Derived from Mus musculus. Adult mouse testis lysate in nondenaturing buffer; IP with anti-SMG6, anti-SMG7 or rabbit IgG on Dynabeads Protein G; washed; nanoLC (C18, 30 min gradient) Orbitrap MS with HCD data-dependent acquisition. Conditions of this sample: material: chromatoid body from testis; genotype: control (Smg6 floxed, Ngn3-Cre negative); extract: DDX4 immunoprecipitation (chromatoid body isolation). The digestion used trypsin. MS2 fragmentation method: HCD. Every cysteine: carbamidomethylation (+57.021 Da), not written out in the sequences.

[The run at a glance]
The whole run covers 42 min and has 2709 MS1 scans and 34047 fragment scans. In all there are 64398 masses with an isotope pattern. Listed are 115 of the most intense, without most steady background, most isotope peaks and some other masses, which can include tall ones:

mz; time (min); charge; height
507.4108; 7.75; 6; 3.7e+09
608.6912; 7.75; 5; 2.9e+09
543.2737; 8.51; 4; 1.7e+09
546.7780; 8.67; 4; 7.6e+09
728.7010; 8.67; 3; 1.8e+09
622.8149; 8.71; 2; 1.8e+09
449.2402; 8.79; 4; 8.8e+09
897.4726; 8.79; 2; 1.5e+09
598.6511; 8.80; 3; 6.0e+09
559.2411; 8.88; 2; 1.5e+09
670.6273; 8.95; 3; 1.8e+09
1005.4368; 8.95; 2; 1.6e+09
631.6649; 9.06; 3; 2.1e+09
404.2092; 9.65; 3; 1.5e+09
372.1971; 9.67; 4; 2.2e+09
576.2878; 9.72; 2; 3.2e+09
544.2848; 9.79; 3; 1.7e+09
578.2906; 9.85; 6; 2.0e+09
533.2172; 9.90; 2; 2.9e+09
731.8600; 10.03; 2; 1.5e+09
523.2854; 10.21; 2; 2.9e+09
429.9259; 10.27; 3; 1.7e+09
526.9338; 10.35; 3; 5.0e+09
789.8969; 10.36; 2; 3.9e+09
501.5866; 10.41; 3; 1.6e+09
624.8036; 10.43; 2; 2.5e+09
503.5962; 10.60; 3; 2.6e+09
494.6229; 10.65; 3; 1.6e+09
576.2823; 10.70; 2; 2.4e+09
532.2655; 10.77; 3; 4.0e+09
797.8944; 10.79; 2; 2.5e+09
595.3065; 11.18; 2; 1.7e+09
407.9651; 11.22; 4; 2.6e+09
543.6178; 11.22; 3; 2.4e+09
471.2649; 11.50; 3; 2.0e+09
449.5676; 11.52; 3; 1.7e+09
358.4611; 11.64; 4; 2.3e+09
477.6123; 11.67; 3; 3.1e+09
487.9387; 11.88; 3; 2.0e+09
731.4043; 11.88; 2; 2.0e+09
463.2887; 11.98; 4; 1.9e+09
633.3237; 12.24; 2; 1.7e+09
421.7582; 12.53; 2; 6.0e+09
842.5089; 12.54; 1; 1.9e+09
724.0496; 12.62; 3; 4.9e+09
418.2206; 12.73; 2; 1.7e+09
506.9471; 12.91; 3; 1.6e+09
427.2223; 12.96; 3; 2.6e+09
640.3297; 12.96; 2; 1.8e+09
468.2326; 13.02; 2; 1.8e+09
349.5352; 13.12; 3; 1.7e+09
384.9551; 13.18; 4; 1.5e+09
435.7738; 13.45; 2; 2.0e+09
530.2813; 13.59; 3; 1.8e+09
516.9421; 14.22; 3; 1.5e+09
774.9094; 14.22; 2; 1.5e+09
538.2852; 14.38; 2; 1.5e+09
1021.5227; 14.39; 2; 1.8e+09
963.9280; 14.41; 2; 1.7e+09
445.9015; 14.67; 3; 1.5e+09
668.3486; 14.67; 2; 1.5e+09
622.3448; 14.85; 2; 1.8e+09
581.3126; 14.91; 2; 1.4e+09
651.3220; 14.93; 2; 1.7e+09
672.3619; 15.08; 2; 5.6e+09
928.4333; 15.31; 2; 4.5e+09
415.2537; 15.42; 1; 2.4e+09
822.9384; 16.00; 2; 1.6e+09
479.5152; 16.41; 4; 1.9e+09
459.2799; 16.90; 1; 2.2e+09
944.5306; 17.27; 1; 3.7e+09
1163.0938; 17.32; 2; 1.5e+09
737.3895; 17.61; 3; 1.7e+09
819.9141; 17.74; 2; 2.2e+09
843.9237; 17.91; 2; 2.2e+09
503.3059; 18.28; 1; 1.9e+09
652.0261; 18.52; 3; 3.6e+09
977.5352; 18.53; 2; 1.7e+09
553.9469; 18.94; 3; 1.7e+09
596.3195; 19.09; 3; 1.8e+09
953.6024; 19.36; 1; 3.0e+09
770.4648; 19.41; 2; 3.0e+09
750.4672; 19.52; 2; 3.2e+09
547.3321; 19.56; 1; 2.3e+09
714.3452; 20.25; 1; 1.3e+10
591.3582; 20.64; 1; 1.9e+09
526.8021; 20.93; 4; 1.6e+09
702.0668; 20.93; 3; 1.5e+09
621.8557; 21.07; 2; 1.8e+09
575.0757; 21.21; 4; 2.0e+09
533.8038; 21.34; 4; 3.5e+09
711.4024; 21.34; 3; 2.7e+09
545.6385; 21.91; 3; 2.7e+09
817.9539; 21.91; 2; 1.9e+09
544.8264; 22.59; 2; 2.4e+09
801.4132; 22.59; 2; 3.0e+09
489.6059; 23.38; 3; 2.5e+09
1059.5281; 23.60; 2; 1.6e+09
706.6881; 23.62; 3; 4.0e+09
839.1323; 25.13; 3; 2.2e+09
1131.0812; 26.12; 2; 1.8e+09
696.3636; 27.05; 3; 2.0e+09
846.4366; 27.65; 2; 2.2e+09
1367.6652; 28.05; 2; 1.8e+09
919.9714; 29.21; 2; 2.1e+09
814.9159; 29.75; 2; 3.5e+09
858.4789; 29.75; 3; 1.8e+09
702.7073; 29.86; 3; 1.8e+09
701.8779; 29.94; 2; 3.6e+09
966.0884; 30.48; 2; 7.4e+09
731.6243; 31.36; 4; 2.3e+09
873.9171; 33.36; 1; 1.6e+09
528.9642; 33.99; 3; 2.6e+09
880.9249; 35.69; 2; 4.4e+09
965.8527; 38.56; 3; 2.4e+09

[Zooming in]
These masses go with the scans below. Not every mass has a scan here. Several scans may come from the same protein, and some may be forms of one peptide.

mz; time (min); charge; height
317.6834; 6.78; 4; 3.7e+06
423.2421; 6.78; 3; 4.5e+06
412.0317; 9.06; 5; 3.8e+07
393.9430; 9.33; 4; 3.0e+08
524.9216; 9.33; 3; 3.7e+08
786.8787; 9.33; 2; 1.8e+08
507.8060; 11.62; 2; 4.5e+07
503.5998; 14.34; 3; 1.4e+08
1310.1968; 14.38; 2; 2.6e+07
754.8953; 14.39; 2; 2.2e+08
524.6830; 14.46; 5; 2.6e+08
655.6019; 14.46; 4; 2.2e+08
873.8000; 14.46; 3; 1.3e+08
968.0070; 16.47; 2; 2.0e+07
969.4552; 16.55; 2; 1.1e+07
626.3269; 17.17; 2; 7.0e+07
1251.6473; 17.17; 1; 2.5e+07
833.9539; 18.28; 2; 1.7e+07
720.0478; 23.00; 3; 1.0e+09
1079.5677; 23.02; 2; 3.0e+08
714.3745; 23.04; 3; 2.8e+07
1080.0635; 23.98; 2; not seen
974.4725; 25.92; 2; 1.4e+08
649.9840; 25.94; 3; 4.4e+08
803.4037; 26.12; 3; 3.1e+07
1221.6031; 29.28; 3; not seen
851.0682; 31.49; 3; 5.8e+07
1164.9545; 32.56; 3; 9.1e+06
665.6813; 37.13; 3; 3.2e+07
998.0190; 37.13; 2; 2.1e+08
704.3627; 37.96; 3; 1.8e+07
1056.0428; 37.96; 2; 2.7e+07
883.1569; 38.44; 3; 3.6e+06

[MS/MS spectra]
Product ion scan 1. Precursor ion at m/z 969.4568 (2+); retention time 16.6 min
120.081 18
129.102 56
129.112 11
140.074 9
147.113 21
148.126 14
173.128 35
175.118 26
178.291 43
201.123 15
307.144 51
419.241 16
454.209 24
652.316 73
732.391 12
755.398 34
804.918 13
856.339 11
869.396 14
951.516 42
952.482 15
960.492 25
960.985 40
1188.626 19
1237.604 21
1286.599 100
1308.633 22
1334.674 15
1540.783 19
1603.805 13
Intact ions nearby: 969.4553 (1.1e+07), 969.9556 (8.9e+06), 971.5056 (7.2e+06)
Explained peaks: 147.113 -> y1 +K, 307.144 -> y2 +C, 454.209 -> y3 +F, 652.316 -> y5 +PT, 1237.604 -> y10, 1308.633 -> y11 +A, 869.396 -> y15^2, 201.123 -> b2 +SL, 1286.599 -> b12, 129.102 -> y1-H2O, 173.128 -> a2, 120.081 -> immonium F
Peptide: SLNDAEASLRNDPTFCK
Estimated confidence: probable, 90%
From: Outer dynein arm-docking complex subunit 4 (Odad4, Q9D4B2)

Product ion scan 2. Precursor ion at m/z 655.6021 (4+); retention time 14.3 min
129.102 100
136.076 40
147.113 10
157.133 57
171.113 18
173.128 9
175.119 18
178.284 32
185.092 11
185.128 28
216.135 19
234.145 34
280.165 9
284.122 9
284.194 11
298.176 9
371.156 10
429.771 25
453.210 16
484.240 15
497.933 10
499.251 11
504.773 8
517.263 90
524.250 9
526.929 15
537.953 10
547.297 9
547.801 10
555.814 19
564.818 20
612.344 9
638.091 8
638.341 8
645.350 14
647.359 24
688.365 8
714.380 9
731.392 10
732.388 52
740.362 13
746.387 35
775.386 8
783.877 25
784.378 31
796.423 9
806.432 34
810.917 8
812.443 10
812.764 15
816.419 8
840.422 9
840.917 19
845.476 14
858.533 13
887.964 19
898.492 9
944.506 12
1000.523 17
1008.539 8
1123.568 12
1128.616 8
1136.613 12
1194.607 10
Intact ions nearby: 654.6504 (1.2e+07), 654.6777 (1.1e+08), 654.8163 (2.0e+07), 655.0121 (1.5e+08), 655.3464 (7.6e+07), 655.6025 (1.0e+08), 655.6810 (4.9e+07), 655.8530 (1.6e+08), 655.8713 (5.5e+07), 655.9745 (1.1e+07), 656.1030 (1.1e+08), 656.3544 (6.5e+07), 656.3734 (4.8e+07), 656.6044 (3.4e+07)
Explained peaks: 147.113 -> y1 +K, 234.145 -> y2 +S, 517.263 -> y5 +PGE, 645.350 -> y6 +K, 732.388 -> y7 +S, 845.476 -> y8 +L, 1008.539 -> y9 +Y, 504.773 -> y9^2, 1123.568 -> y10 +D, 1194.607 -> y11 +A, 746.387 -> y14^2 +PSL, 497.933 -> y14^3, 688.365 -> y19^3, 812.443 -> y22^3 +EDK, 185.128 -> b2 +AL, 1000.523 -> b9, 1128.616 -> b10 +K, 564.818 -> b10^2, 806.432 -> b15^2, 537.953 -> b15^3, 887.964 -> b16^2 +Y, 944.506 -> b17^2 +L, 129.102 -> y1-H2O, 216.135 -> y2-H2O, 499.251 -> y5-H2O, 714.380 -> y7-H2O, 796.423 -> b7-H2O, 555.814 -> b10-H2O^2, 157.133 -> a2, 185.092 -> int. PS, 280.165 -> int. PSL-H2O, 284.122 -> int. PGE, 298.176 -> int. PSL, 371.156 -> int. PGES, 484.240 -> int. PSLAD, 136.076 -> immonium Y
Peptide: ALEDKKESVKPSLADYLSKPGESK
Estimated confidence: secure, 99%
From: a variant or close relative of Tudor domain-containing protein 6 (Tdrd6, P61407)

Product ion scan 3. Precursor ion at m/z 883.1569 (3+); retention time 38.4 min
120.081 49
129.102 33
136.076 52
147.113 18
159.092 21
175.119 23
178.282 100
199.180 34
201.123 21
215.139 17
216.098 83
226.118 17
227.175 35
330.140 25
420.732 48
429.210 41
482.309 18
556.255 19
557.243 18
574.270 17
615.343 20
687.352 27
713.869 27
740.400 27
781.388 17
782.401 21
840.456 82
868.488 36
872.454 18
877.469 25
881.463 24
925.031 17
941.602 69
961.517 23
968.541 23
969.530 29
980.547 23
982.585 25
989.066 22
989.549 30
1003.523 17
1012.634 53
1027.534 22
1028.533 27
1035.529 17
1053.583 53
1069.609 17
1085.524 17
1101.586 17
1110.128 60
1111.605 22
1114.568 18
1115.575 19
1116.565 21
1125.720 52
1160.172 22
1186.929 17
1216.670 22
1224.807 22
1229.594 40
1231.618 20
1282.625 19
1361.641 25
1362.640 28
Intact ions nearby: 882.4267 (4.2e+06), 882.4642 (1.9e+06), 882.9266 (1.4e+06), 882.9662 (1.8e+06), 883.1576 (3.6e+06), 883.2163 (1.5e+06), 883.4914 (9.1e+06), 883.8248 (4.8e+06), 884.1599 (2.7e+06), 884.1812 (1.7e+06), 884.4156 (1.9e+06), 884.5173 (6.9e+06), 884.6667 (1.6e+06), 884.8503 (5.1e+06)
Explained peaks: 147.113 -> y1 +K, 868.488 -> y15^2, 925.031 -> y16^2 +L, 989.066 -> y17^2 +Q, 1053.583 -> y18^2 +E, 1110.128 -> y19^2 +L, 1216.670 -> y21^2 +NV, 216.098 -> b2 +NT, 330.140 -> b3 +N, 429.210 -> b4 +V, 129.102 -> y1-H2O, 980.547 -> y17-NH3^2, 781.388 -> b7-H2O, 877.469 -> p-NH3^3, 136.076 -> immonium Y
Peptide: NTNVLEQLSYNIMQLSKALLNLK
Estimated confidence: probable, 90%
From: a variant or close relative of Tudor domain-containing protein 6 (Tdrd6, P61407)

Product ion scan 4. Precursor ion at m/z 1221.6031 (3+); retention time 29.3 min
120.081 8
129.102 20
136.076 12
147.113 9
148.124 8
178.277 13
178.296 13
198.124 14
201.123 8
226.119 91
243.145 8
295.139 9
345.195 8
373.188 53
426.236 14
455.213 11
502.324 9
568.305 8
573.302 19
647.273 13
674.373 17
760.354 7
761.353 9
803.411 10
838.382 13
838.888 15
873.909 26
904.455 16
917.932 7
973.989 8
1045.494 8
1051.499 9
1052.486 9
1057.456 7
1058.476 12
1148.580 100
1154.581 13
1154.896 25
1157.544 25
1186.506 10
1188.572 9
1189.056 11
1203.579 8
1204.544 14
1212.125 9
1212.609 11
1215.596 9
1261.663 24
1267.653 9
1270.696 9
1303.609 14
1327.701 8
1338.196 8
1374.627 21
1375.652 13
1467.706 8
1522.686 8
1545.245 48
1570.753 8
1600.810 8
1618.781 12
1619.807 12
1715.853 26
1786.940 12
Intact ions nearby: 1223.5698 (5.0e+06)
Explained peaks: 147.113 -> y1 +K, 502.324 -> y4 +ILE, 674.373 -> y6 +GD, 803.411 -> y7 +E, 904.455 -> y8 +T, 1148.580 -> y10 +PF, 1261.663 -> y11 +L, 1715.853 -> y15, 1545.245 -> y27^2, 1618.781 -> y28^2 +F, 201.123 -> b2 +LS, 426.236 -> b4 +PQ, 573.302 -> b5 +F, 129.102 -> y1-H2O, 1600.810 -> y14-H2O, 1215.596 -> p-NH3^3, 373.188 -> int. PQF, 455.213 -> int. PEEV, 120.081 -> immonium F
Peptide: LSPQFPSEEDSFHKFVAPEEVLPFTEGDILEK at M+1
Estimated confidence: probable, 90%
From: Translation initiation factor eIF2B subunit beta (Eif2b2, Q99LD9)

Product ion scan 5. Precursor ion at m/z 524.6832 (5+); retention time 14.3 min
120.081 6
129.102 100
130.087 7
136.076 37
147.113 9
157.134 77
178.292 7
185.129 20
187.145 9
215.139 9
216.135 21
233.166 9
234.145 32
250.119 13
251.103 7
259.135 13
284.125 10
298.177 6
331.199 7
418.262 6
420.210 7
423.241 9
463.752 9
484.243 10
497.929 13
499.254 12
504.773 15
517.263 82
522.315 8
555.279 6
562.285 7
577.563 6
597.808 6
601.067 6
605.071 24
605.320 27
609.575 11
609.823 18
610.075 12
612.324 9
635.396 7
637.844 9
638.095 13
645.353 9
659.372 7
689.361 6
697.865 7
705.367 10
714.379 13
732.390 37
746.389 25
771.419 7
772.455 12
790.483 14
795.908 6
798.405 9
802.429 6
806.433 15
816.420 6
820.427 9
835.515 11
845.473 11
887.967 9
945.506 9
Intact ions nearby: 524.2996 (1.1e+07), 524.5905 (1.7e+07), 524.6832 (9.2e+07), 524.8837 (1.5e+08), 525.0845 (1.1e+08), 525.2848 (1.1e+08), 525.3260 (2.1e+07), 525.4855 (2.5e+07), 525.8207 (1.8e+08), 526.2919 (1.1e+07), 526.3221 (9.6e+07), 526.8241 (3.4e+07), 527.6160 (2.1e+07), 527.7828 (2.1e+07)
Same neutral mass as scan 2, at another charge and at about the same time. Shared peaks include scan 2's y2, y5, y6, y7, y8, y9^2, y14^2 and y14^3.
Explained peaks: 147.113 -> y1 +K, 234.145 -> y2 +S, 420.210 -> y4 +GE, 517.263 -> y5 +P, 259.135 -> y5^2, 645.353 -> y6 +K, 732.390 -> y7 +S, 845.473 -> y8 +L, 423.241 -> y8^2, 504.773 -> y9^2 +Y, 562.285 -> y10^2 +D, 597.808 -> y11^2 +A, 697.865 -> y13^2 +SL, 746.389 -> y14^2 +P, 497.929 -> y14^3, 185.129 -> b2 +AL, 806.433 -> b15^2, 887.967 -> b16^2 +Y, 129.102 -> y1-H2O, 130.087 -> y1-NH3, 216.135 -> y2-H2O, 499.254 -> y5-H2O, 714.379 -> y7-H2O, 157.134 -> a2, 284.125 -> int. PGE, 298.177 -> int. PSL, 484.243 -> int. PSLAD, 136.076 -> immonium Y
Peptide: ALEDKKESVKPSLADYLSKPGESK
Estimated confidence: secure, 99%
From: a variant or close relative of Tudor domain-containing protein 6 (Tdrd6, P61407)

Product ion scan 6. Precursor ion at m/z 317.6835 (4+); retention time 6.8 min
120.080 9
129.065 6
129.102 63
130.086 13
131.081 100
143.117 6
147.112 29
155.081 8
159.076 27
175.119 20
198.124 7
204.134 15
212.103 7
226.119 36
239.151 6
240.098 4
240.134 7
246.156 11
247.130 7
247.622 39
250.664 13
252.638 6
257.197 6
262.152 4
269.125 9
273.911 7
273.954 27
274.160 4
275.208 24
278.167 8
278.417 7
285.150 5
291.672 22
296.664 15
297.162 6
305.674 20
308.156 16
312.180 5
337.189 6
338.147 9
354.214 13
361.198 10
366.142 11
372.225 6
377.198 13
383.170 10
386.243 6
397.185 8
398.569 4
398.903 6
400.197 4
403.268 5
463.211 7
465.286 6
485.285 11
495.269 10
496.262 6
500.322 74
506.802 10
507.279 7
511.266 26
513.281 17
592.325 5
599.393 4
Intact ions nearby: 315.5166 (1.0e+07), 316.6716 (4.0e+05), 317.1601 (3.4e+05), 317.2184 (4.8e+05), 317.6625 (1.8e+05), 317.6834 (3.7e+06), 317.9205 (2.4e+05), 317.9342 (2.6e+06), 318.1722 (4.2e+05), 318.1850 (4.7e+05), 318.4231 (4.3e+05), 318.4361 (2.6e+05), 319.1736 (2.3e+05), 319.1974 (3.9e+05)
Explained peaks: 147.112 -> y1 +K, 275.208 -> y2 +K, 403.268 -> y3 +Q, 500.322 -> y4 +P, 250.664 -> y4^2, 599.393 -> y5 +V, 506.802 -> y10^2, 278.167 -> y11^4 +P, 159.076 -> b2 +SA, 129.102 -> y1-H2O, 130.086 -> y1-NH3, 257.197 -> y2-H2O, 386.243 -> y3-NH3, 131.081 -> a2, 212.103 -> int. PGG, 226.119 -> int. APG, 269.125 -> int. PGGG, 354.214 -> int. PQK, 383.170 -> int. PGGGN, 511.266 -> int. PGGGNK, 278.417 -> y11^4 13C
Peptide: SAPGGGNKVPQKK
Estimated confidence: secure, 99%
From: Nucleophosmin (Npm1, Q61937)

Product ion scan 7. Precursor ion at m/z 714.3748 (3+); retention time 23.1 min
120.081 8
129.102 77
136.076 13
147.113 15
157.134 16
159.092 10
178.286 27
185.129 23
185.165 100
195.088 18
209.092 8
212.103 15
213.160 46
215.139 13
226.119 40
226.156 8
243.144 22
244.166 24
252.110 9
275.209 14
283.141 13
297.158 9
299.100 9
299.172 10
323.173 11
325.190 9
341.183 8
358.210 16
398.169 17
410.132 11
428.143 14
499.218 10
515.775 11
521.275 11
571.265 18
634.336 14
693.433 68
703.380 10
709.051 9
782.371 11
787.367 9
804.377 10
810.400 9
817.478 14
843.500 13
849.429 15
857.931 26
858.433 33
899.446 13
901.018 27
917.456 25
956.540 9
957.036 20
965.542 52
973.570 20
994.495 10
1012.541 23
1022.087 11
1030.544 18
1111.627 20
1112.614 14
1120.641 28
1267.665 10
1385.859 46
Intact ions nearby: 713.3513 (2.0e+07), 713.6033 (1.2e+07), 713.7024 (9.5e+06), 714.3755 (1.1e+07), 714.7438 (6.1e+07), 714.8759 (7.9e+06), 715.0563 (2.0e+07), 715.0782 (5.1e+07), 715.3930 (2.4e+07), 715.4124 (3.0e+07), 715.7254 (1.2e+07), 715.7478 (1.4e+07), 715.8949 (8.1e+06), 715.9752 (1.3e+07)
Explained peaks: 147.113 -> y1 +K, 244.166 -> y2 +P, 358.210 -> y3 +N, 521.275 -> y4 +Y, 804.377 -> y6 +N(-17.03)W, 917.456 -> y7 +L, 1030.544 -> y8 +L, 515.775 -> y8^2, 857.931 -> y15^2, 185.129 -> b2 +IA, 299.172 -> b3 +N, 129.102 -> y1-H2O, 226.156 -> y2-H2O, 341.183 -> y3-NH3, 994.495 -> b10-H2O, 157.134 -> a2, 283.141 -> int. PNA, 398.169 -> int. PNAD, 499.218 -> int. PNADT, 136.076 -> immonium Y, 159.092 -> immonium W, 858.433 -> y15^2 13C
Peptide: IANKPNADTSVLLN(-17.03)WYNPK
Estimated confidence: favoured, 70%
From: a variant or close relative of Tudor domain-containing protein 6 (Tdrd6, P61407), if the peptide is right

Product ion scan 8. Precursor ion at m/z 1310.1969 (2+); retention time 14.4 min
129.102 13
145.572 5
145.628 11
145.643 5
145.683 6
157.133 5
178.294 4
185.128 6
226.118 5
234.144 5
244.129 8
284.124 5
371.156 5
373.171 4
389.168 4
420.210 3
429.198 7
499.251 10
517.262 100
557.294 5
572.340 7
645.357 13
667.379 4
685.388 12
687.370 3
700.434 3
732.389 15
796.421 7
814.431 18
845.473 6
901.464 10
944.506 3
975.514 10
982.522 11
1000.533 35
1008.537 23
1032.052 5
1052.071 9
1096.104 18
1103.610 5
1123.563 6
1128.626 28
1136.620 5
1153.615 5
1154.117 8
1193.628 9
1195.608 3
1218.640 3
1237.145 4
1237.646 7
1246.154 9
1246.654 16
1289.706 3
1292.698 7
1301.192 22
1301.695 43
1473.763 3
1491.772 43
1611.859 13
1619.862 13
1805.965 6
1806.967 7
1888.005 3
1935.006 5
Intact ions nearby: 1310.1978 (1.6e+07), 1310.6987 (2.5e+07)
The same neutral mass as scan 2, in a different charge state and at about the same time. Shared peaks include that scan's b17^2, y2, y5, y6, y7, y8, y9 and y10.
Explained peaks: 234.144 -> y2 +SK, 420.210 -> y4 +GE, 517.262 -> y5 +P, 645.357 -> y6 +K, 732.389 -> y7 +S, 845.473 -> y8 +L, 1008.537 -> y9 +Y, 1123.563 -> y10 +D, 1491.772 -> y14, 1619.862 -> y15 +K, 1805.965 -> y17 +SV, 1935.006 -> y18 +E, 1032.052 -> y19^2 +K, 1096.104 -> y20^2 +K, 1153.615 -> y21^2 +D, 185.128 -> b2 +AL, 429.198 -> b4 +ED, 557.294 -> b5 +K, 685.388 -> b6 +K, 814.431 -> b7 +E, 901.464 -> b8 +S, 1000.533 -> b9 +V, 1128.626 -> b10 +K, 1611.859 -> b15, 1888.005 -> b17 +YL, 944.506 -> b17^2, 1052.071 -> b19^2 +SK, 1193.628 -> b22^2 +PGE, 1237.145 -> b23^2 +S, 129.102 -> y1-H2O, 499.251 -> y5-H2O, 1473.763 -> y14-H2O, 667.379 -> b6-H2O, 796.421 -> b7-H2O, 982.522 -> b9-H2O, 157.133 -> a2, 1301.192 -> p-H2O^2, 1301.695 -> p-NH3^2, 244.129 -> int. DK, 284.124 -> int. PGE, 371.156 -> int. PGES, 373.171 -> int. EDK, 1154.117 -> y21^2 13C, 1237.646 -> b23^2 13C, 1806.967 -> y17 13C
Peptide: ALEDKKESVKPSLADYLSKPGESK
Estimated confidence: secure, 99%
From: a variant or close relative of Tudor domain-containing protein 6 (Tdrd6, P61407)

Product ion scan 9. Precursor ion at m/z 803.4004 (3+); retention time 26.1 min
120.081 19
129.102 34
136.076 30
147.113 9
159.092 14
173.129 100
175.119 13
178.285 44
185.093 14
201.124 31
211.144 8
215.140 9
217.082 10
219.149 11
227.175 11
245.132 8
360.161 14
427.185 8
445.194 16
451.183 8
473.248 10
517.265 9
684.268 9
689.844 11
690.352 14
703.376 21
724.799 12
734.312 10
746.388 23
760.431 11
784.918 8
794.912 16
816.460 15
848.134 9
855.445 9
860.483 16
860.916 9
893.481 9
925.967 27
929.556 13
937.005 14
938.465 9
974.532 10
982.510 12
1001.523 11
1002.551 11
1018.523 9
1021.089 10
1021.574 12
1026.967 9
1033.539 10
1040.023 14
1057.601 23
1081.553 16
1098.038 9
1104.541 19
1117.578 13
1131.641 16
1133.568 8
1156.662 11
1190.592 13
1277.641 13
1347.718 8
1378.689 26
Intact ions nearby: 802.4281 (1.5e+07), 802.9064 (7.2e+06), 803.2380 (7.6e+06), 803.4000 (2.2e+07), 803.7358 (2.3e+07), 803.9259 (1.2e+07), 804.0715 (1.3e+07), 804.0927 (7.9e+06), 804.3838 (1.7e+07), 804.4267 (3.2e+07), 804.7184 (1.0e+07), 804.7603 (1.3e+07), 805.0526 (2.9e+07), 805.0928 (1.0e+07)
Explained peaks: 147.113 -> y1 +K, 860.483 -> y8, 1133.568 -> y11 +SAD, 1190.592 -> y12 +G, 1277.641 -> y13 +S, 1378.689 -> y14 +T, 689.844 -> y14^2, 746.388 -> y15^2 +L, 925.967 -> y18^2 +DML, 982.510 -> y19^2 +I, 1040.023 -> y20^2 +D, 1104.541 -> y21^2 +E, 201.124 -> b2 +SL, 445.194 -> b4 +ED, 129.102 -> y1-H2O, 427.185 -> b4-H2O, 173.129 -> a2, 360.161 -> int. IDM, 473.248 -> int. IDML, 690.352 -> y14^2 13C
Peptide: SLEDIDMLLTSGSADGSLQKAEK
Estimated confidence: secure, 99%
From: Outer dynein arm-docking complex subunit 4 (Odad4, Q9D4B2)

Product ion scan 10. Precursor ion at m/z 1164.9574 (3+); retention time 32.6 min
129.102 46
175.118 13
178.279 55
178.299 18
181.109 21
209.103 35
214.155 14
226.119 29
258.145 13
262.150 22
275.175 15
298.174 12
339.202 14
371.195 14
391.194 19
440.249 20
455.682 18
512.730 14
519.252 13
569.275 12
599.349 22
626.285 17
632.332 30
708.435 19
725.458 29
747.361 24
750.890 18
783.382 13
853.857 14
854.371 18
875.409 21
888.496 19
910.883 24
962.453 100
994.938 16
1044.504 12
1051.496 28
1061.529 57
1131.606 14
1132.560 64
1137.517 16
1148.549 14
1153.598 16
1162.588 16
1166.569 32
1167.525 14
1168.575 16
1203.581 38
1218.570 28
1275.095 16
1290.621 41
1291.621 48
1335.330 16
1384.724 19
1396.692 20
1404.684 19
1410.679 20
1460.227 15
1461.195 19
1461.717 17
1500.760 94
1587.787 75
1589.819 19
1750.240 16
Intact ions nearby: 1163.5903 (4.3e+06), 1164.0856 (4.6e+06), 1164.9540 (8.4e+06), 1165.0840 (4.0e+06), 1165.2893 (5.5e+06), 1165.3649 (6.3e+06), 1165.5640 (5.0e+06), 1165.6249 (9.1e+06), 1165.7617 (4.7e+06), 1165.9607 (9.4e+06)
Explained peaks: 175.118 -> y1 +R, 262.150 -> y2 +S, 391.194 -> y3 +E, 519.252 -> y4 +Q, 632.332 -> y5 +I, 747.361 -> y6 +D, 875.409 -> y7 +Q, 962.453 -> y8 +S, 1061.529 -> y9 +V, 1132.560 -> y10 +A, 1203.581 -> y11 +A, 1290.621 -> y12 +S, 1500.760 -> y14 +PL, 750.890 -> y14^2, 1587.787 -> y15 +S, 1384.724 -> y26^2, 371.195 -> b3 +QLE, 725.458 -> b6 +LKL, 1044.504 -> y9-NH3, 298.174 -> b5-NH3^2, 708.435 -> b6-NH3, 214.155 -> a2, 226.119 -> int. PQ, 258.145 -> int. AVS, 339.202 -> int. PQL, 440.249 -> int. TPQL, 1291.621 -> y12 13C
Peptide: QLELKLPTPQLSLEDSISPLSAAVSQDIQESR
Estimated confidence: secure, 99%
From: a variant or close relative of Tudor domain-containing protein 6 (Tdrd6, P61407)

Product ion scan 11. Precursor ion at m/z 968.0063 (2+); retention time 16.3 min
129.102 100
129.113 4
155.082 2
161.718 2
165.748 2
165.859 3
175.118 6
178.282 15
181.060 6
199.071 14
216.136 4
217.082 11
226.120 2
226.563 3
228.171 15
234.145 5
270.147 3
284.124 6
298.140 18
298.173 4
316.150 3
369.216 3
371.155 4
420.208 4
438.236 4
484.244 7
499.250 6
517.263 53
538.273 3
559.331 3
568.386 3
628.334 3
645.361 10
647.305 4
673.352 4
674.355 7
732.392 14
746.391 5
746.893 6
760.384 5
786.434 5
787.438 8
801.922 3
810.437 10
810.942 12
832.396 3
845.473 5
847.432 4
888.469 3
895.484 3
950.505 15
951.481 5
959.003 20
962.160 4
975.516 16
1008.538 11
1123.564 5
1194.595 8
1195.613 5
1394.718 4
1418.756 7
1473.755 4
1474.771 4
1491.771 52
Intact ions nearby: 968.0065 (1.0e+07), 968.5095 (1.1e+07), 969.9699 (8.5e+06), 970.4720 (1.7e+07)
Relative to scan 8, the neutral mass is about 684.38 Da lighter. The peaks in common include scan 8's y4, y5, y6, y7, y8, y9, y10 and y14. Shifted by that mass: that scan's b8 to 217.082 (b2 here), b9 to 316.150 (b3 here).
Explained peaks: 234.145 -> y2 +SK, 420.208 -> y4 +GE, 517.263 -> y5 +P, 645.361 -> y6 +K, 732.392 -> y7 +S, 845.473 -> y8 +L, 1008.538 -> y9 +Y, 1123.564 -> y10 +D, 1194.595 -> y11 +A, 1394.718 -> y13 +SL, 1491.771 -> y14 +P, 746.391 -> y14^2, 810.437 -> y15^2 +K, 217.082 -> b2 +ES, 316.150 -> b3 +V, 628.334 -> b6 +KPS, 1418.756 -> b13, 129.102 -> y1-H2O, 216.136 -> y2-H2O, 499.250 -> y5-H2O, 1473.755 -> y14-H2O, 801.922 -> y15-NH3^2, 199.071 -> b2-H2O, 298.140 -> b3-H2O, 959.003 -> p-H2O^2, 155.082 -> int. PG, 228.171 -> int. VK, 284.124 -> int. PGE, 369.216 -> int. PSLA, 371.155 -> int. PGES, 484.244 -> int. PSLAD, 647.305 -> int. PSLADY, 746.893 -> y14^2 13C, 810.942 -> y15^2 13C
Peptide: ESVKPSLADYLSKPGESK
Estimated confidence: secure, 99%
From: a variant or close relative of Tudor domain-containing protein 6 (Tdrd6, P61407)

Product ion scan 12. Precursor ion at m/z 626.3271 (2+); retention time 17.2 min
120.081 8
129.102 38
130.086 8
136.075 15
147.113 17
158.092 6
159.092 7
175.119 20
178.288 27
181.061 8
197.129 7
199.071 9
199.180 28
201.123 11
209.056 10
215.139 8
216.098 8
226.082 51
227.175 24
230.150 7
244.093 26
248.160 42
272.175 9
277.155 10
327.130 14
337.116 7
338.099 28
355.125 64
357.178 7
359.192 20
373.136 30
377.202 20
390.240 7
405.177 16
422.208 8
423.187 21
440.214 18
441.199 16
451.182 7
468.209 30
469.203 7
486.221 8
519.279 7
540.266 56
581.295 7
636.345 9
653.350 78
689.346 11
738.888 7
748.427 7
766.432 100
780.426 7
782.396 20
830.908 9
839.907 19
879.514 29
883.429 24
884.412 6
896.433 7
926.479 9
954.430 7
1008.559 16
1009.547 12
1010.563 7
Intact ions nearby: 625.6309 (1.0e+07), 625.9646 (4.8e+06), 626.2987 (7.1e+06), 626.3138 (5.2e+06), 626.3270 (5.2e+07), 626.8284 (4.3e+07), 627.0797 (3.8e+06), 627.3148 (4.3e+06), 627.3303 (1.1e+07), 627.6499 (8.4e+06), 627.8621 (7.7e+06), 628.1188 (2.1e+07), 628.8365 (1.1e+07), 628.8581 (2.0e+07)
Explained peaks: 147.113 -> y1 +K, 248.160 -> y2 +T, 377.202 -> y3 +E, 540.266 -> y4 +Y, 653.350 -> y5 +L, 766.432 -> y6 +I, 879.514 -> y7 +I, 1008.559 -> y8 +E, 244.093 -> b2 +EN, 373.136 -> b3 +E, 486.221 -> b4 +I, 129.102 -> y1-H2O, 130.086 -> y1-NH3, 230.150 -> y2-H2O, 359.192 -> y3-H2O, 748.427 -> y6-H2O, 226.082 -> b2-H2O, 355.125 -> b3-H2O, 468.209 -> b4-H2O, 581.295 -> b5-H2O, 216.098 -> a2, 199.180 -> int. II-CO, 227.175 -> int. II, 277.155 -> int. LY, 357.178 -> int. NEI, 390.240 -> int. ILY, 519.279 -> int. ILYE, 136.075 -> immonium Y
Peptide: ENEIILYETK
Estimated confidence: secure, 99%
From: a variant or close relative of Tudor domain-containing protein 6 (Tdrd6, P61407)

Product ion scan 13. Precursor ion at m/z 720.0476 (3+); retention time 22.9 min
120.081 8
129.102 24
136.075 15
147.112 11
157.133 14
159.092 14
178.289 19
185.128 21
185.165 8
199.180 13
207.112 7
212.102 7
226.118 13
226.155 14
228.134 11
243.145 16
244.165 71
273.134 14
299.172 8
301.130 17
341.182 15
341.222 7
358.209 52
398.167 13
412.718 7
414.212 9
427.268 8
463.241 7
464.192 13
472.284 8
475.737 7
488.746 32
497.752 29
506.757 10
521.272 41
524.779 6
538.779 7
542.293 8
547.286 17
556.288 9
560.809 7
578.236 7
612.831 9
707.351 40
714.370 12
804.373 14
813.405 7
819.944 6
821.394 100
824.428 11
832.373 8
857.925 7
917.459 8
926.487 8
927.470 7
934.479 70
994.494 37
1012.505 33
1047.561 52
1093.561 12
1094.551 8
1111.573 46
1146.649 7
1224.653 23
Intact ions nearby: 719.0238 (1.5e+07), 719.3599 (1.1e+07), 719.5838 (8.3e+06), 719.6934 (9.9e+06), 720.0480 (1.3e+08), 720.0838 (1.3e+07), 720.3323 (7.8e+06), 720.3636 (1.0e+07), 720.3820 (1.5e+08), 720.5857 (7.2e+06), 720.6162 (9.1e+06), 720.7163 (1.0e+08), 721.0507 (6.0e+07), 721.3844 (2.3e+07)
Explained peaks: 147.112 -> y1 +K, 244.165 -> y2 +P, 358.209 -> y3 +N, 521.272 -> y4 +Y, 707.351 -> y5 +W, 821.394 -> y6 +N, 934.479 -> y7 +L, 1047.561 -> y8 +L, 185.128 -> b2 +IA, 299.172 -> b3 +N, 427.268 -> b4 +K, 824.428 -> b8, 412.718 -> b8^2, 463.241 -> b9^2 +T, 1012.505 -> b10 +S, 506.757 -> b10^2, 1111.573 -> b11 +V, 556.288 -> b11^2, 1224.653 -> b12 +L, 612.831 -> b12^2, 129.102 -> y1-H2O, 226.155 -> y2-H2O, 341.182 -> y3-NH3, 804.373 -> y6-NH3, 917.459 -> y7-NH3, 857.925 -> y15-NH3^2, 994.494 -> b10-H2O, 497.752 -> b10-H2O^2, 1093.561 -> b11-H2O, 1094.551 -> b11-NH3, 547.286 -> b11-H2O^2, 157.133 -> a2, 714.370 -> p-NH3^3, 212.102 -> int. PN, 228.134 -> int. LN, 243.145 -> int. NK, 273.134 -> int. NW-CO, 301.130 -> int. NW, 398.167 -> int. PNAD, 414.212 -> int. LNW, 464.192 -> int. NWY, 578.236 -> int. NWYN, 136.075 -> immonium Y, 159.092 -> immonium W
Peptide: IANKPNADTSVLLNWYNPK
Estimated confidence: secure, 99%
From: a variant or close relative of Tudor domain-containing protein 6 (Tdrd6, P61407)

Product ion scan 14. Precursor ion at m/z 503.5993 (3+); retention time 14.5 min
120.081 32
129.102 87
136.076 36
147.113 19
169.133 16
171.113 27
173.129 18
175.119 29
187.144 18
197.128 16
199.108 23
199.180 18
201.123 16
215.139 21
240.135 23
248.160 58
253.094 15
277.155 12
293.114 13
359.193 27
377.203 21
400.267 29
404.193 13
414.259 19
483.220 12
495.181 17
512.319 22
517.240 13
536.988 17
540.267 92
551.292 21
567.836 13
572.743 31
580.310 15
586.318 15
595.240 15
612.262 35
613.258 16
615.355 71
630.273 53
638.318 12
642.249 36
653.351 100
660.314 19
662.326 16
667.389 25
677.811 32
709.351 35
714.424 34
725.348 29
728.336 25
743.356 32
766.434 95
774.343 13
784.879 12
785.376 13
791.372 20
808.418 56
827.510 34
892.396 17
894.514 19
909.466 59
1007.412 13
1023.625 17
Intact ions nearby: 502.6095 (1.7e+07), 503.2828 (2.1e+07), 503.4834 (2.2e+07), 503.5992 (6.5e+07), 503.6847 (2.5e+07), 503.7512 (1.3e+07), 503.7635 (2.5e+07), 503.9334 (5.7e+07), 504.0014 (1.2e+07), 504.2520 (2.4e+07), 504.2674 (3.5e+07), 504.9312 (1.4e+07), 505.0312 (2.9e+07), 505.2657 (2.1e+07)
Against scan 12, the neutral mass is about 257.14 Da heavier. The peaks in common include scan 12's y1, y2, y3, y4, y5 and y6. Shifted by that mass: that scan's b3 to 630.273 (b5 here), b4 to 743.356 (b6 here).
Explained peaks: 147.113 -> y1 +K, 248.160 -> y2 +T, 377.203 -> y3 +E, 540.267 -> y4 +Y, 653.351 -> y5 +L, 766.434 -> y6 +I, 630.273 -> b5, 743.356 -> b6 +I, 129.102 -> y1-H2O, 240.135 -> b2-H2O, 483.220 -> b4-H2O, 612.262 -> b5-H2O, 725.348 -> b6-H2O, 359.193 -> a3, 136.076 -> immonium Y
Peptide: EKENEIILYETK
Estimated confidence: secure, 99%
From: a variant or close relative of Tudor domain-containing protein 6 (Tdrd6, P61407)

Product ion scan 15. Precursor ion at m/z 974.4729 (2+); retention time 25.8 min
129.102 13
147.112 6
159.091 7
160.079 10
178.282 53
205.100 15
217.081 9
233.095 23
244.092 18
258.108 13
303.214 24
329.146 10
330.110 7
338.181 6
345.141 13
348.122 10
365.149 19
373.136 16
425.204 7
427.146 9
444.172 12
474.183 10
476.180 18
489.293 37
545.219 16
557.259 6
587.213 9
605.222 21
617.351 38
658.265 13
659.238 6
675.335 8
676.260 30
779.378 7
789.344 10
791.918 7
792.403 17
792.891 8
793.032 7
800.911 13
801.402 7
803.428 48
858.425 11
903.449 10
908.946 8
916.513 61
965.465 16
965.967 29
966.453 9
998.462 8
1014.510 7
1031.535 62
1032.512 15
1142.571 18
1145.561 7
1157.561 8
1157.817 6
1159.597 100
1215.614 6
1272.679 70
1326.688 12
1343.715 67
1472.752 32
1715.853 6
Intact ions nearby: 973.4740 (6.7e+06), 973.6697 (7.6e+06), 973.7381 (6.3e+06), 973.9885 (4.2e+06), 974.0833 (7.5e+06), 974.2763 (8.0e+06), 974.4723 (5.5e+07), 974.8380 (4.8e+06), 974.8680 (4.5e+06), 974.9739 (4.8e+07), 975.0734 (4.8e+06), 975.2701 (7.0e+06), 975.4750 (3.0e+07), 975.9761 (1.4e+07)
Explained peaks: 147.112 -> y1 +K, 303.214 -> y2 +R, 489.293 -> y3 +W, 617.351 -> y4 +Q, 803.428 -> y5 +W, 916.513 -> y6 +L, 1031.535 -> y7 +D, 1159.597 -> y8 +Q, 1272.679 -> y9 +I, 1343.715 -> y10 +A, 1472.752 -> y11 +E, 800.911 -> y12^2 +Q, 1715.853 -> y13 +D, 858.425 -> y13^2, 908.946 -> y14^2 +T, 233.095 -> b2 +MT, 348.122 -> b3 +D, 476.180 -> b4 +Q, 605.222 -> b5 +E, 676.260 -> b6 +A, 789.344 -> b7 +I, 129.102 -> y1-H2O, 1014.510 -> y7-NH3, 1142.571 -> y8-NH3, 1326.688 -> y10-NH3, 792.403 -> y12-NH3^2, 330.110 -> b3-H2O, 587.213 -> b5-H2O, 659.238 -> b6-NH3, 205.100 -> a2, 965.465 -> p-H2O^2, 965.967 -> p-NH3^2, 217.081 -> int. TD, 244.092 -> int. DQ, 258.108 -> int. QE, 329.146 -> int. QEA, 345.141 -> int. TDQ, 373.136 -> int. DQE, 444.172 -> int. DQEA, 474.183 -> int. TDQE, 159.091 -> immonium W
Peptide: MTDQEAIQDLWQWRK
Estimated confidence: secure, 99%
From: Nucleophosmin (Npm1, Q61937)

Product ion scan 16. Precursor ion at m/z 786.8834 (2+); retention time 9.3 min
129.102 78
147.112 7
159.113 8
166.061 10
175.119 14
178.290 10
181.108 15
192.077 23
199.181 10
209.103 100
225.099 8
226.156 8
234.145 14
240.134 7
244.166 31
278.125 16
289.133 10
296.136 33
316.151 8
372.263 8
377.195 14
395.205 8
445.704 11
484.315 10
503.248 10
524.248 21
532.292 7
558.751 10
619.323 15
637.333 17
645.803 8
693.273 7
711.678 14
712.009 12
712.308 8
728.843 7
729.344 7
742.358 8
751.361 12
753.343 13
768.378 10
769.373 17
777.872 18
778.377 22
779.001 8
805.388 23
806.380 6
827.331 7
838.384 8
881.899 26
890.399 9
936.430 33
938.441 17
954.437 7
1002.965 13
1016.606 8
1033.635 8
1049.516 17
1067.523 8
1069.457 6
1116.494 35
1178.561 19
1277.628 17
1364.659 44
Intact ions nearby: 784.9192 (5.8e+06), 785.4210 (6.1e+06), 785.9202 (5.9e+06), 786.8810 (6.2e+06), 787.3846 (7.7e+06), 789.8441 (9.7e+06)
Explained peaks: 147.112 -> y1 +K, 244.166 -> y2 +P, 372.263 -> y3 +K, 532.292 -> y4 +C, 619.323 -> y5 +S, 805.388 -> y7 +GE, 936.430 -> y8 +M, 1049.516 -> y9 +I, 1178.561 -> y10 +E, 1277.628 -> y11 +V, 1364.659 -> y12 +S, 751.361 -> y13^2 +H, 209.103 -> b2 +AH, 296.136 -> b3 +S, 395.205 -> b4 +V, 524.248 -> b5 +E, 637.333 -> b6 +I, 768.378 -> b7 +M, 954.437 -> b9 +GE, 129.102 -> y1-H2O, 226.156 -> y2-H2O, 742.358 -> y13-H2O^2, 278.125 -> b3-H2O, 377.195 -> b4-H2O, 181.108 -> a2, 777.872 -> p-H2O^2, 225.099 -> int. HS, 289.133 -> int. CK, 316.151 -> int. SVE, 778.377 -> p-H2O^2 13C
Peptide: AHSVEIMGESCKPK
Estimated confidence: probable, 90%
From: a variant or close relative of Tudor domain-containing protein 6 (Tdrd6, P61407)

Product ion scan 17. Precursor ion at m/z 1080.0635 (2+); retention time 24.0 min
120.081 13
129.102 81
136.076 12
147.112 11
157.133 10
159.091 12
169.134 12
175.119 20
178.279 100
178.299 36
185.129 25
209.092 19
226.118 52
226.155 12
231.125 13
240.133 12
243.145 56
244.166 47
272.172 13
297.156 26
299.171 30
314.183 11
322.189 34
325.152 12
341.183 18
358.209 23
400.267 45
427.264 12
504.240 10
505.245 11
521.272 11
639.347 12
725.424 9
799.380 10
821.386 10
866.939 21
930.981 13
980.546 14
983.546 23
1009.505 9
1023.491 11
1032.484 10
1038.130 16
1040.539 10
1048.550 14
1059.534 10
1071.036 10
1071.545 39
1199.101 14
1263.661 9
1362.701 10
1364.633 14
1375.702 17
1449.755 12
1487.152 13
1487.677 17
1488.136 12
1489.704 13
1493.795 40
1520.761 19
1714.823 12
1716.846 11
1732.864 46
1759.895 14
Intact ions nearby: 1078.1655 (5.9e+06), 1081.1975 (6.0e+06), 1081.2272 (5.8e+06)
Against scan 13, this peptide measures about 0.99 Da heavier. The peaks in common include that scan's b2, b3, b4, y1, y2, y3, y4 and y6.
Explained peaks: 147.112 -> y1 +K, 244.166 -> y2 +P, 358.209 -> y3 +N, 521.272 -> y4 +Y, 821.386 -> y6 +NW, 1449.755 -> y12, 1520.761 -> y13 +A, 1732.864 -> y15 +PN(+0.98), 866.939 -> y15^2, 930.981 -> y16^2 +K, 185.129 -> b2 +IA, 299.171 -> b3 +N, 427.264 -> b4 +K, 639.347 -> b6 +PN(+0.98), 129.102 -> y1-H2O, 226.155 -> y2-H2O, 341.183 -> y3-NH3, 504.240 -> y4-NH3, 1714.823 -> y15-H2O, 157.133 -> a2, 1071.036 -> p-H2O^2, 1071.545 -> p-NH3^2, 314.183 -> int. ANK, 136.076 -> immonium Y, 159.091 -> immonium W
Peptide: IANKPN(+0.98)ADTSVLLNWYNPK
Estimated confidence: secure, 98%
From: a variant or close relative of Tudor domain-containing protein 6 (Tdrd6, P61407)

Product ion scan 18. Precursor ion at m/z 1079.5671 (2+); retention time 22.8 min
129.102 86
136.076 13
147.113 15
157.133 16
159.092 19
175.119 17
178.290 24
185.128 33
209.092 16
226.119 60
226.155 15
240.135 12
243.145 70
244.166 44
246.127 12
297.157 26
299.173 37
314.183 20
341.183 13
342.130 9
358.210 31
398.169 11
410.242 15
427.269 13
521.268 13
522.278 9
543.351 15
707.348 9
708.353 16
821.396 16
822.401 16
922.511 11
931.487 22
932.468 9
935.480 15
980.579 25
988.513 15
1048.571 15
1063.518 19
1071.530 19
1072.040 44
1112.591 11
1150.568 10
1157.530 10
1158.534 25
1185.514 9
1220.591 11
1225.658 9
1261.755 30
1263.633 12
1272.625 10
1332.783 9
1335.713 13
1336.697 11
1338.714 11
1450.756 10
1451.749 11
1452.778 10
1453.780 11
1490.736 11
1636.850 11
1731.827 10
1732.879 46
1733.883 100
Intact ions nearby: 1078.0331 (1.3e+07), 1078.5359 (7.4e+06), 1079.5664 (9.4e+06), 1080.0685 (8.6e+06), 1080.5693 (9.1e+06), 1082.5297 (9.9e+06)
Same neutral mass as scan 13, at another charge and at about the same time. Shared peaks include scan 13's b3, b4, y1, y2, y3, y4, y5 and y6.
Explained peaks: 147.113 -> y1 +K, 244.166 -> y2 +P, 358.210 -> y3 +N, 521.268 -> y4 +Y, 707.348 -> y5 +W, 821.396 -> y6 +N, 185.128 -> b2 +IA, 299.173 -> b3 +N, 427.269 -> b4 +K, 129.102 -> y1-H2O, 226.155 -> y2-H2O, 341.183 -> y3-NH3, 410.242 -> b4-NH3, 157.133 -> a2, 314.183 -> int. ANK, 398.169 -> int. PNAD, 136.076 -> immonium Y, 159.092 -> immonium W, 822.401 -> y6 13C
Peptide: IANKPNADTSVLLNWYNPK
Estimated confidence: secure, 99%
From: a variant or close relative of Tudor domain-containing protein 6 (Tdrd6, P61407)

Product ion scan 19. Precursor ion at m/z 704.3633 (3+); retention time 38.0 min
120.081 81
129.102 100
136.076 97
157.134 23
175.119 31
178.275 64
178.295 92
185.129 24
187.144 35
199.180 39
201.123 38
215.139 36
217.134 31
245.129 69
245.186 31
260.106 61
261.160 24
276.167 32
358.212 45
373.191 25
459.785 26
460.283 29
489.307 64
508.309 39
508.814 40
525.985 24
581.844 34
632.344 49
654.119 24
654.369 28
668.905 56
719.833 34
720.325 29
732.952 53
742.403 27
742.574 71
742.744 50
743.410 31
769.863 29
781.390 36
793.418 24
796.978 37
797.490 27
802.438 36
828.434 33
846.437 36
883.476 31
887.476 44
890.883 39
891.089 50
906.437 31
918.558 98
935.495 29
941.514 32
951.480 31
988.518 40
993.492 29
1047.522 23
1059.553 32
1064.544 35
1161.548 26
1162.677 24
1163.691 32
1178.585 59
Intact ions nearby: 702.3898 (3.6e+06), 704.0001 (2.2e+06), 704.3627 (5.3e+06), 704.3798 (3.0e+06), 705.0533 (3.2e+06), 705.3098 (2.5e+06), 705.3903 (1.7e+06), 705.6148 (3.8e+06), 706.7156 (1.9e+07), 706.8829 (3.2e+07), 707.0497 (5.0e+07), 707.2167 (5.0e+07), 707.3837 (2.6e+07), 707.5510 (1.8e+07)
Explained peaks: 175.119 -> y1 +R, 276.167 -> y2 +T, 781.390 -> y6, 951.480 -> y8 +GI, 1059.553 -> b10, 136.076 -> immonium Y
Peptide: SGLTVEDLIMTGINYLDTR
Estimated confidence: probable, 90%
From: Outer dynein arm-docking complex subunit 4 (Odad4, Q9D4B2)

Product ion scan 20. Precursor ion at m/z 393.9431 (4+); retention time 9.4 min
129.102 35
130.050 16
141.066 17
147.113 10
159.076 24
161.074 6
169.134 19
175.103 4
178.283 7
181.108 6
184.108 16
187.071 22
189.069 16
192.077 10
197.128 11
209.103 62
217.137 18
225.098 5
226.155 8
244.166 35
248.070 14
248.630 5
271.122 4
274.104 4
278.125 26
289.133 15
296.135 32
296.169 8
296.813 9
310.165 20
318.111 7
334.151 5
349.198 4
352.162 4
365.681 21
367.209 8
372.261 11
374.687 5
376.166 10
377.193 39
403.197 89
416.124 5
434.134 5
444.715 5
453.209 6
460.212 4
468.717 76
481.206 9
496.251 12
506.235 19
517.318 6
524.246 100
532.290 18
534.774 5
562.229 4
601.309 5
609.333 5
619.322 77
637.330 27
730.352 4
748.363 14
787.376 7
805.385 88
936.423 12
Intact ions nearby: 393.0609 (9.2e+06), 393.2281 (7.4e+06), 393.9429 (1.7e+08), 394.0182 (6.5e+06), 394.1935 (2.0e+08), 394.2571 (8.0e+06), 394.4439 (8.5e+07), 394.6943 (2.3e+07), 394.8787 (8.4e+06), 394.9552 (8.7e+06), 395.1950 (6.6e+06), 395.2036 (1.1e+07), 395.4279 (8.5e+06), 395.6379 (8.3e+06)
Same neutral mass as scan 16, in a different charge state and at about the same time. The peaks in common include that scan's b6, y1, y2, y3, y4, y5, y7 and y8.
Explained peaks: 147.113 -> y1 +K, 244.166 -> y2 +P, 372.261 -> y3 +K, 532.290 -> y4 +C, 619.322 -> y5 +S, 310.165 -> y5^2, 748.363 -> y6 +E, 374.687 -> y6^2, 805.385 -> y7 +G, 403.197 -> y7^2, 936.423 -> y8 +M, 468.717 -> y8^2, 209.103 -> b2 +AH, 296.135 -> b3 +S, 524.246 -> b5 +VE, 637.330 -> b6 +I, 129.102 -> y1-H2O, 226.155 -> y2-H2O, 601.309 -> y5-H2O, 730.352 -> y6-H2O, 365.681 -> y6-H2O^2, 787.376 -> y7-H2O, 278.125 -> b3-H2O, 377.193 -> b4-H2O, 506.235 -> b5-H2O, 181.108 -> a2, 496.251 -> a5, 609.333 -> a6, 159.076 -> int. GE-CO, 161.074 -> int. MG-CO, 187.071 -> int. GE, 189.069 -> int. MG, 225.098 -> int. HS, 248.070 -> int. SC, 274.104 -> int. GES, 289.133 -> int. CK, 318.111 -> int. MGE, 376.166 -> int. SCK, 434.134 -> int. GESC, 453.209 -> int. HSVE
Peptide: AHSVEIMGESCKPK
Estimated confidence: secure, 99%
From: a variant or close relative of Tudor domain-containing protein 6 (Tdrd6, P61407)

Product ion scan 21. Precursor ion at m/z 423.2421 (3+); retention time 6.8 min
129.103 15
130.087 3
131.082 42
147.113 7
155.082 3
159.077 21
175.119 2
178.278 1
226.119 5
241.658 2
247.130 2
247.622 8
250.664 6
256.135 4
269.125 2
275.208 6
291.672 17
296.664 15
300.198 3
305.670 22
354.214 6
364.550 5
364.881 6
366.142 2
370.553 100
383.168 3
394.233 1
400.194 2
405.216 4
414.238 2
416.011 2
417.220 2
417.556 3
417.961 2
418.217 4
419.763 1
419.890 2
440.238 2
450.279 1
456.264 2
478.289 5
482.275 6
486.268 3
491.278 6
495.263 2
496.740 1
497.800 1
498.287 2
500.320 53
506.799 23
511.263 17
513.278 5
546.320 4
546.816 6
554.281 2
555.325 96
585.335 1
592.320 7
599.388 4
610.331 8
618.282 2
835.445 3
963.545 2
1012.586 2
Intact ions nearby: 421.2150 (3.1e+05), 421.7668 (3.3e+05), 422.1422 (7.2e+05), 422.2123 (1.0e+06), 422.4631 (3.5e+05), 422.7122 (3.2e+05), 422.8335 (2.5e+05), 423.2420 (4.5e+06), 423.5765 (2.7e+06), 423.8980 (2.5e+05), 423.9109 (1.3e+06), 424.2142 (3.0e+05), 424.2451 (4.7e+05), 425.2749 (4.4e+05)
Same neutral mass as scan 6, in a different charge state and at about the same time. Shared peaks include that scan's b2, y1, y2, y4, y4^2, y5 and y10^2.
Explained peaks: 147.113 -> y1 +K, 275.208 -> y2 +K, 500.320 -> y4 +PQ, 250.664 -> y4^2, 599.388 -> y5 +V, 300.198 -> y5^2, 478.289 -> y9^2, 1012.586 -> y10 +G, 506.799 -> y10^2, 555.325 -> y11^2 +P, 370.553 -> y11^3, 394.233 -> y12^3 +A, 159.077 -> b2 +SA, 129.103 -> y1-H2O, 130.087 -> y1-NH3, 498.287 -> y10-NH3^2, 546.816 -> y11-NH3^2, 131.082 -> a2, 155.082 -> int. PG, 226.119 -> int. PQ, 269.125 -> int. PGGG, 354.214 -> int. PQK, 383.168 -> int. PGGGN, 511.263 -> int. PGGGNK
Peptide: SAPGGGNKVPQKK
Estimated confidence: secure, 99%
From: Nucleophosmin (Npm1, Q61937)

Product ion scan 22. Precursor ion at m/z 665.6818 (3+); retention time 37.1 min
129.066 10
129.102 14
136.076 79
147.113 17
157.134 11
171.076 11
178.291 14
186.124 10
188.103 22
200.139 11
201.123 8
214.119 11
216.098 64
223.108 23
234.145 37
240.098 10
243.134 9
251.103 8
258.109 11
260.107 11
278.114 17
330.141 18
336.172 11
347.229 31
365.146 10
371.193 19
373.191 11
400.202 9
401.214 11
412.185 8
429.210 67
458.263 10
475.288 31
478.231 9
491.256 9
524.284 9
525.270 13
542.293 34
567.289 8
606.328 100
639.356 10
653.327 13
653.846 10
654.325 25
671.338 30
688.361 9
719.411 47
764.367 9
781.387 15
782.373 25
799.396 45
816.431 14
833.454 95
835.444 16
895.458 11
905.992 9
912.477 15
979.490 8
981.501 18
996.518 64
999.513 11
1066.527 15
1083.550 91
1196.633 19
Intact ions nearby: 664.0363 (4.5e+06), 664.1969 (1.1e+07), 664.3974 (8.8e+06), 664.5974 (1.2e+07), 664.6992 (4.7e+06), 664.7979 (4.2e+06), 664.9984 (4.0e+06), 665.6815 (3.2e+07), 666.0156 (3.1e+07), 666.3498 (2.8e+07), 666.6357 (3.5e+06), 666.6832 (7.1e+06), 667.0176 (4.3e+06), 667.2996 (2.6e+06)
Compared with scan 3, the neutral mass is about 652.43 Da lighter. The peaks in common include scan 3's b2, b3, b4 and y1.
Explained peaks: 147.113 -> y1 +K, 234.145 -> y2 +S, 347.229 -> y3 +L, 475.288 -> y4 +Q, 606.328 -> y5 +M, 719.411 -> y6 +I, 833.454 -> y7 +N, 996.518 -> y8 +Y, 1083.550 -> y9 +S, 1196.633 -> y10 +L, 216.098 -> b2 +NT, 330.141 -> b3 +N, 429.210 -> b4 +V, 542.293 -> b5 +L, 671.338 -> b6 +E, 799.396 -> b7 +Q, 912.477 -> b8 +L, 999.513 -> b9 +S, 129.102 -> y1-H2O, 458.263 -> y4-NH3, 816.431 -> y7-NH3, 979.490 -> y8-NH3, 1066.527 -> y9-NH3, 653.846 -> y11-H2O^2, 412.185 -> b4-NH3, 524.284 -> b5-H2O, 525.270 -> b5-NH3, 653.327 -> b6-H2O, 781.387 -> b7-H2O, 782.373 -> b7-NH3, 895.458 -> b8-NH3, 981.501 -> b9-H2O, 188.103 -> a2, 401.214 -> a4, 186.124 -> int. NV-CO, 201.123 -> int. LS, 214.119 -> int. NV, 223.108 -> int. SY-CO, 240.098 -> int. EQ-H2O, 243.134 -> int. LE, 251.103 -> int. SY, 258.109 -> int. EQ, 260.107 -> int. MQ, 278.114 -> int. YN, 365.146 -> int. SYN, 371.193 -> int. LEQ, 373.191 -> int. IMQ, 478.231 -> int. LSYN, 136.076 -> immonium Y
Peptide: NTNVLEQLSYNIMQLSK
Estimated confidence: secure, 99%
From: a variant or close relative of Tudor domain-containing protein 6 (Tdrd6, P61407)

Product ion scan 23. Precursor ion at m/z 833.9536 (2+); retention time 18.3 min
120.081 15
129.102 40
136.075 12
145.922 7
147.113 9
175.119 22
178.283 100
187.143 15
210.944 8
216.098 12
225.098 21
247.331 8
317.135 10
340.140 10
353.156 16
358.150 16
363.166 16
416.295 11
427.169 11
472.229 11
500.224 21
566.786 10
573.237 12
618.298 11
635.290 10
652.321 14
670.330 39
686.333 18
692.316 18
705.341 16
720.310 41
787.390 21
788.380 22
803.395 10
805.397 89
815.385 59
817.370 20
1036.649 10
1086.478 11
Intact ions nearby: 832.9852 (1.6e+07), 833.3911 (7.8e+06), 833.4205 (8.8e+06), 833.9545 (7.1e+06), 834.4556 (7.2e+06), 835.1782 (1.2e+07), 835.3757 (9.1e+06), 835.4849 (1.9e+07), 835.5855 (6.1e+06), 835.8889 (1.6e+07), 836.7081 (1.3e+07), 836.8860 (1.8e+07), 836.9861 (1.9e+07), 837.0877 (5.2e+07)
Explained peaks: no ion series assigned
Peptide: none found

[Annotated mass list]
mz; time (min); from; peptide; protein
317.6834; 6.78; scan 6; SAPGGGNKVPQKK; Npm1
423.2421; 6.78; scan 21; SAPGGGNKVPQKK; Npm1
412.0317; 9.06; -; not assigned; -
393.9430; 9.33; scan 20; AHSVEIMGESCKPK; a variant or close relative of Tdrd6
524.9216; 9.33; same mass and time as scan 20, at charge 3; AHSVEIMGESCKPK; a variant or close relative of Tdrd6
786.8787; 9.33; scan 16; AHSVEIMGESCKPK; a variant or close relative of Tdrd6
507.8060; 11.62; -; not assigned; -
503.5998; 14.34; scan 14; EKENEIILYETK; a variant or close relative of Tdrd6
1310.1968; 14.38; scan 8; ALEDKKESVKPSLADYLSKPGESK; a variant or close relative of Tdrd6
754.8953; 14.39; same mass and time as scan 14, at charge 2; EKENEIILYETK; a variant or close relative of Tdrd6
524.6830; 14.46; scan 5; ALEDKKESVKPSLADYLSKPGESK; a variant or close relative of Tdrd6
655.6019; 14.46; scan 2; ALEDKKESVKPSLADYLSKPGESK; a variant or close relative of Tdrd6
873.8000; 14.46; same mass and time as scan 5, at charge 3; ALEDKKESVKPSLADYLSKPGESK; a variant or close relative of Tdrd6
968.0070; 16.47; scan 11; ESVKPSLADYLSKPGESK; a variant or close relative of Tdrd6
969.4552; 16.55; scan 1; SLNDAEASLRNDPTFCK; Odad4
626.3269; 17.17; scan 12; ENEIILYETK; a variant or close relative of Tdrd6
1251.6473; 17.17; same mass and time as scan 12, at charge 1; ENEIILYETK; a variant or close relative of Tdrd6
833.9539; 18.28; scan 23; not assigned; -
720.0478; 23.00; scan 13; IANKPNADTSVLLNWYNPK; a variant or close relative of Tdrd6
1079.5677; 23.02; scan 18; IANKPNADTSVLLNWYNPK; a variant or close relative of Tdrd6
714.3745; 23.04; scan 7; IANKPNADTSVLLN(-17.03)WYNPK (uncertain); a variant or close relative of Tdrd6, if the peptide is right
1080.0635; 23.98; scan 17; IANKPN(+0.98)ADTSVLLNWYNPK; a variant or close relative of Tdrd6
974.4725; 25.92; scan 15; MTDQEAIQDLWQWRK; Npm1
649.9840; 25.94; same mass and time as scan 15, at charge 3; MTDQEAIQDLWQWRK; Npm1
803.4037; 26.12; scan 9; SLEDIDMLLTSGSADGSLQKAEK; Odad4
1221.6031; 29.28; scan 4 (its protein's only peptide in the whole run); LSPQFPSEEDSFHKFVAPEEVLPFTEGDILEK at M+1; Eif2b2 (rests on one peptide)
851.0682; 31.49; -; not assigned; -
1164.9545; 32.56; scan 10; QLELKLPTPQLSLEDSISPLSAAVSQDIQESR; a variant or close relative of Tdrd6
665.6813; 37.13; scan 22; NTNVLEQLSYNIMQLSK; a variant or close relative of Tdrd6
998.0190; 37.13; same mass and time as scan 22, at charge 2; NTNVLEQLSYNIMQLSK; a variant or close relative of Tdrd6
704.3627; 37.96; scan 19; SGLTVEDLIMTGINYLDTR; Odad4
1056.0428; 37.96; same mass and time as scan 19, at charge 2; SGLTVEDLIMTGINYLDTR; Odad4
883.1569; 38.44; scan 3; NTNVLEQLSYNIMQLSKALLNLK; a variant or close relative of Tdrd6

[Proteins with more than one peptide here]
- Scans 1, 9 and 19: 3 peptides of Outer dynein arm-docking complex subunit 4 (Odad4, Q9D4B2). These scans cover residues 64-80, 215-233 and 275-297 of its 624 residues.
- Scans 2, 3, 5, 8, 10, 11, 12, 13, 14, 16, 17, 18, 20 and 22: 9 peptides of Tudor domain-containing protein 6 (Tdrd6, P61407) or of its close relatives. Scan 7 may belong here too.
- Scans 6, 15 and 21: 2 peptides of Nucleophosmin (Npm1, Q61937). These scans cover residues 143-155 and 276-290 of its 292 residues.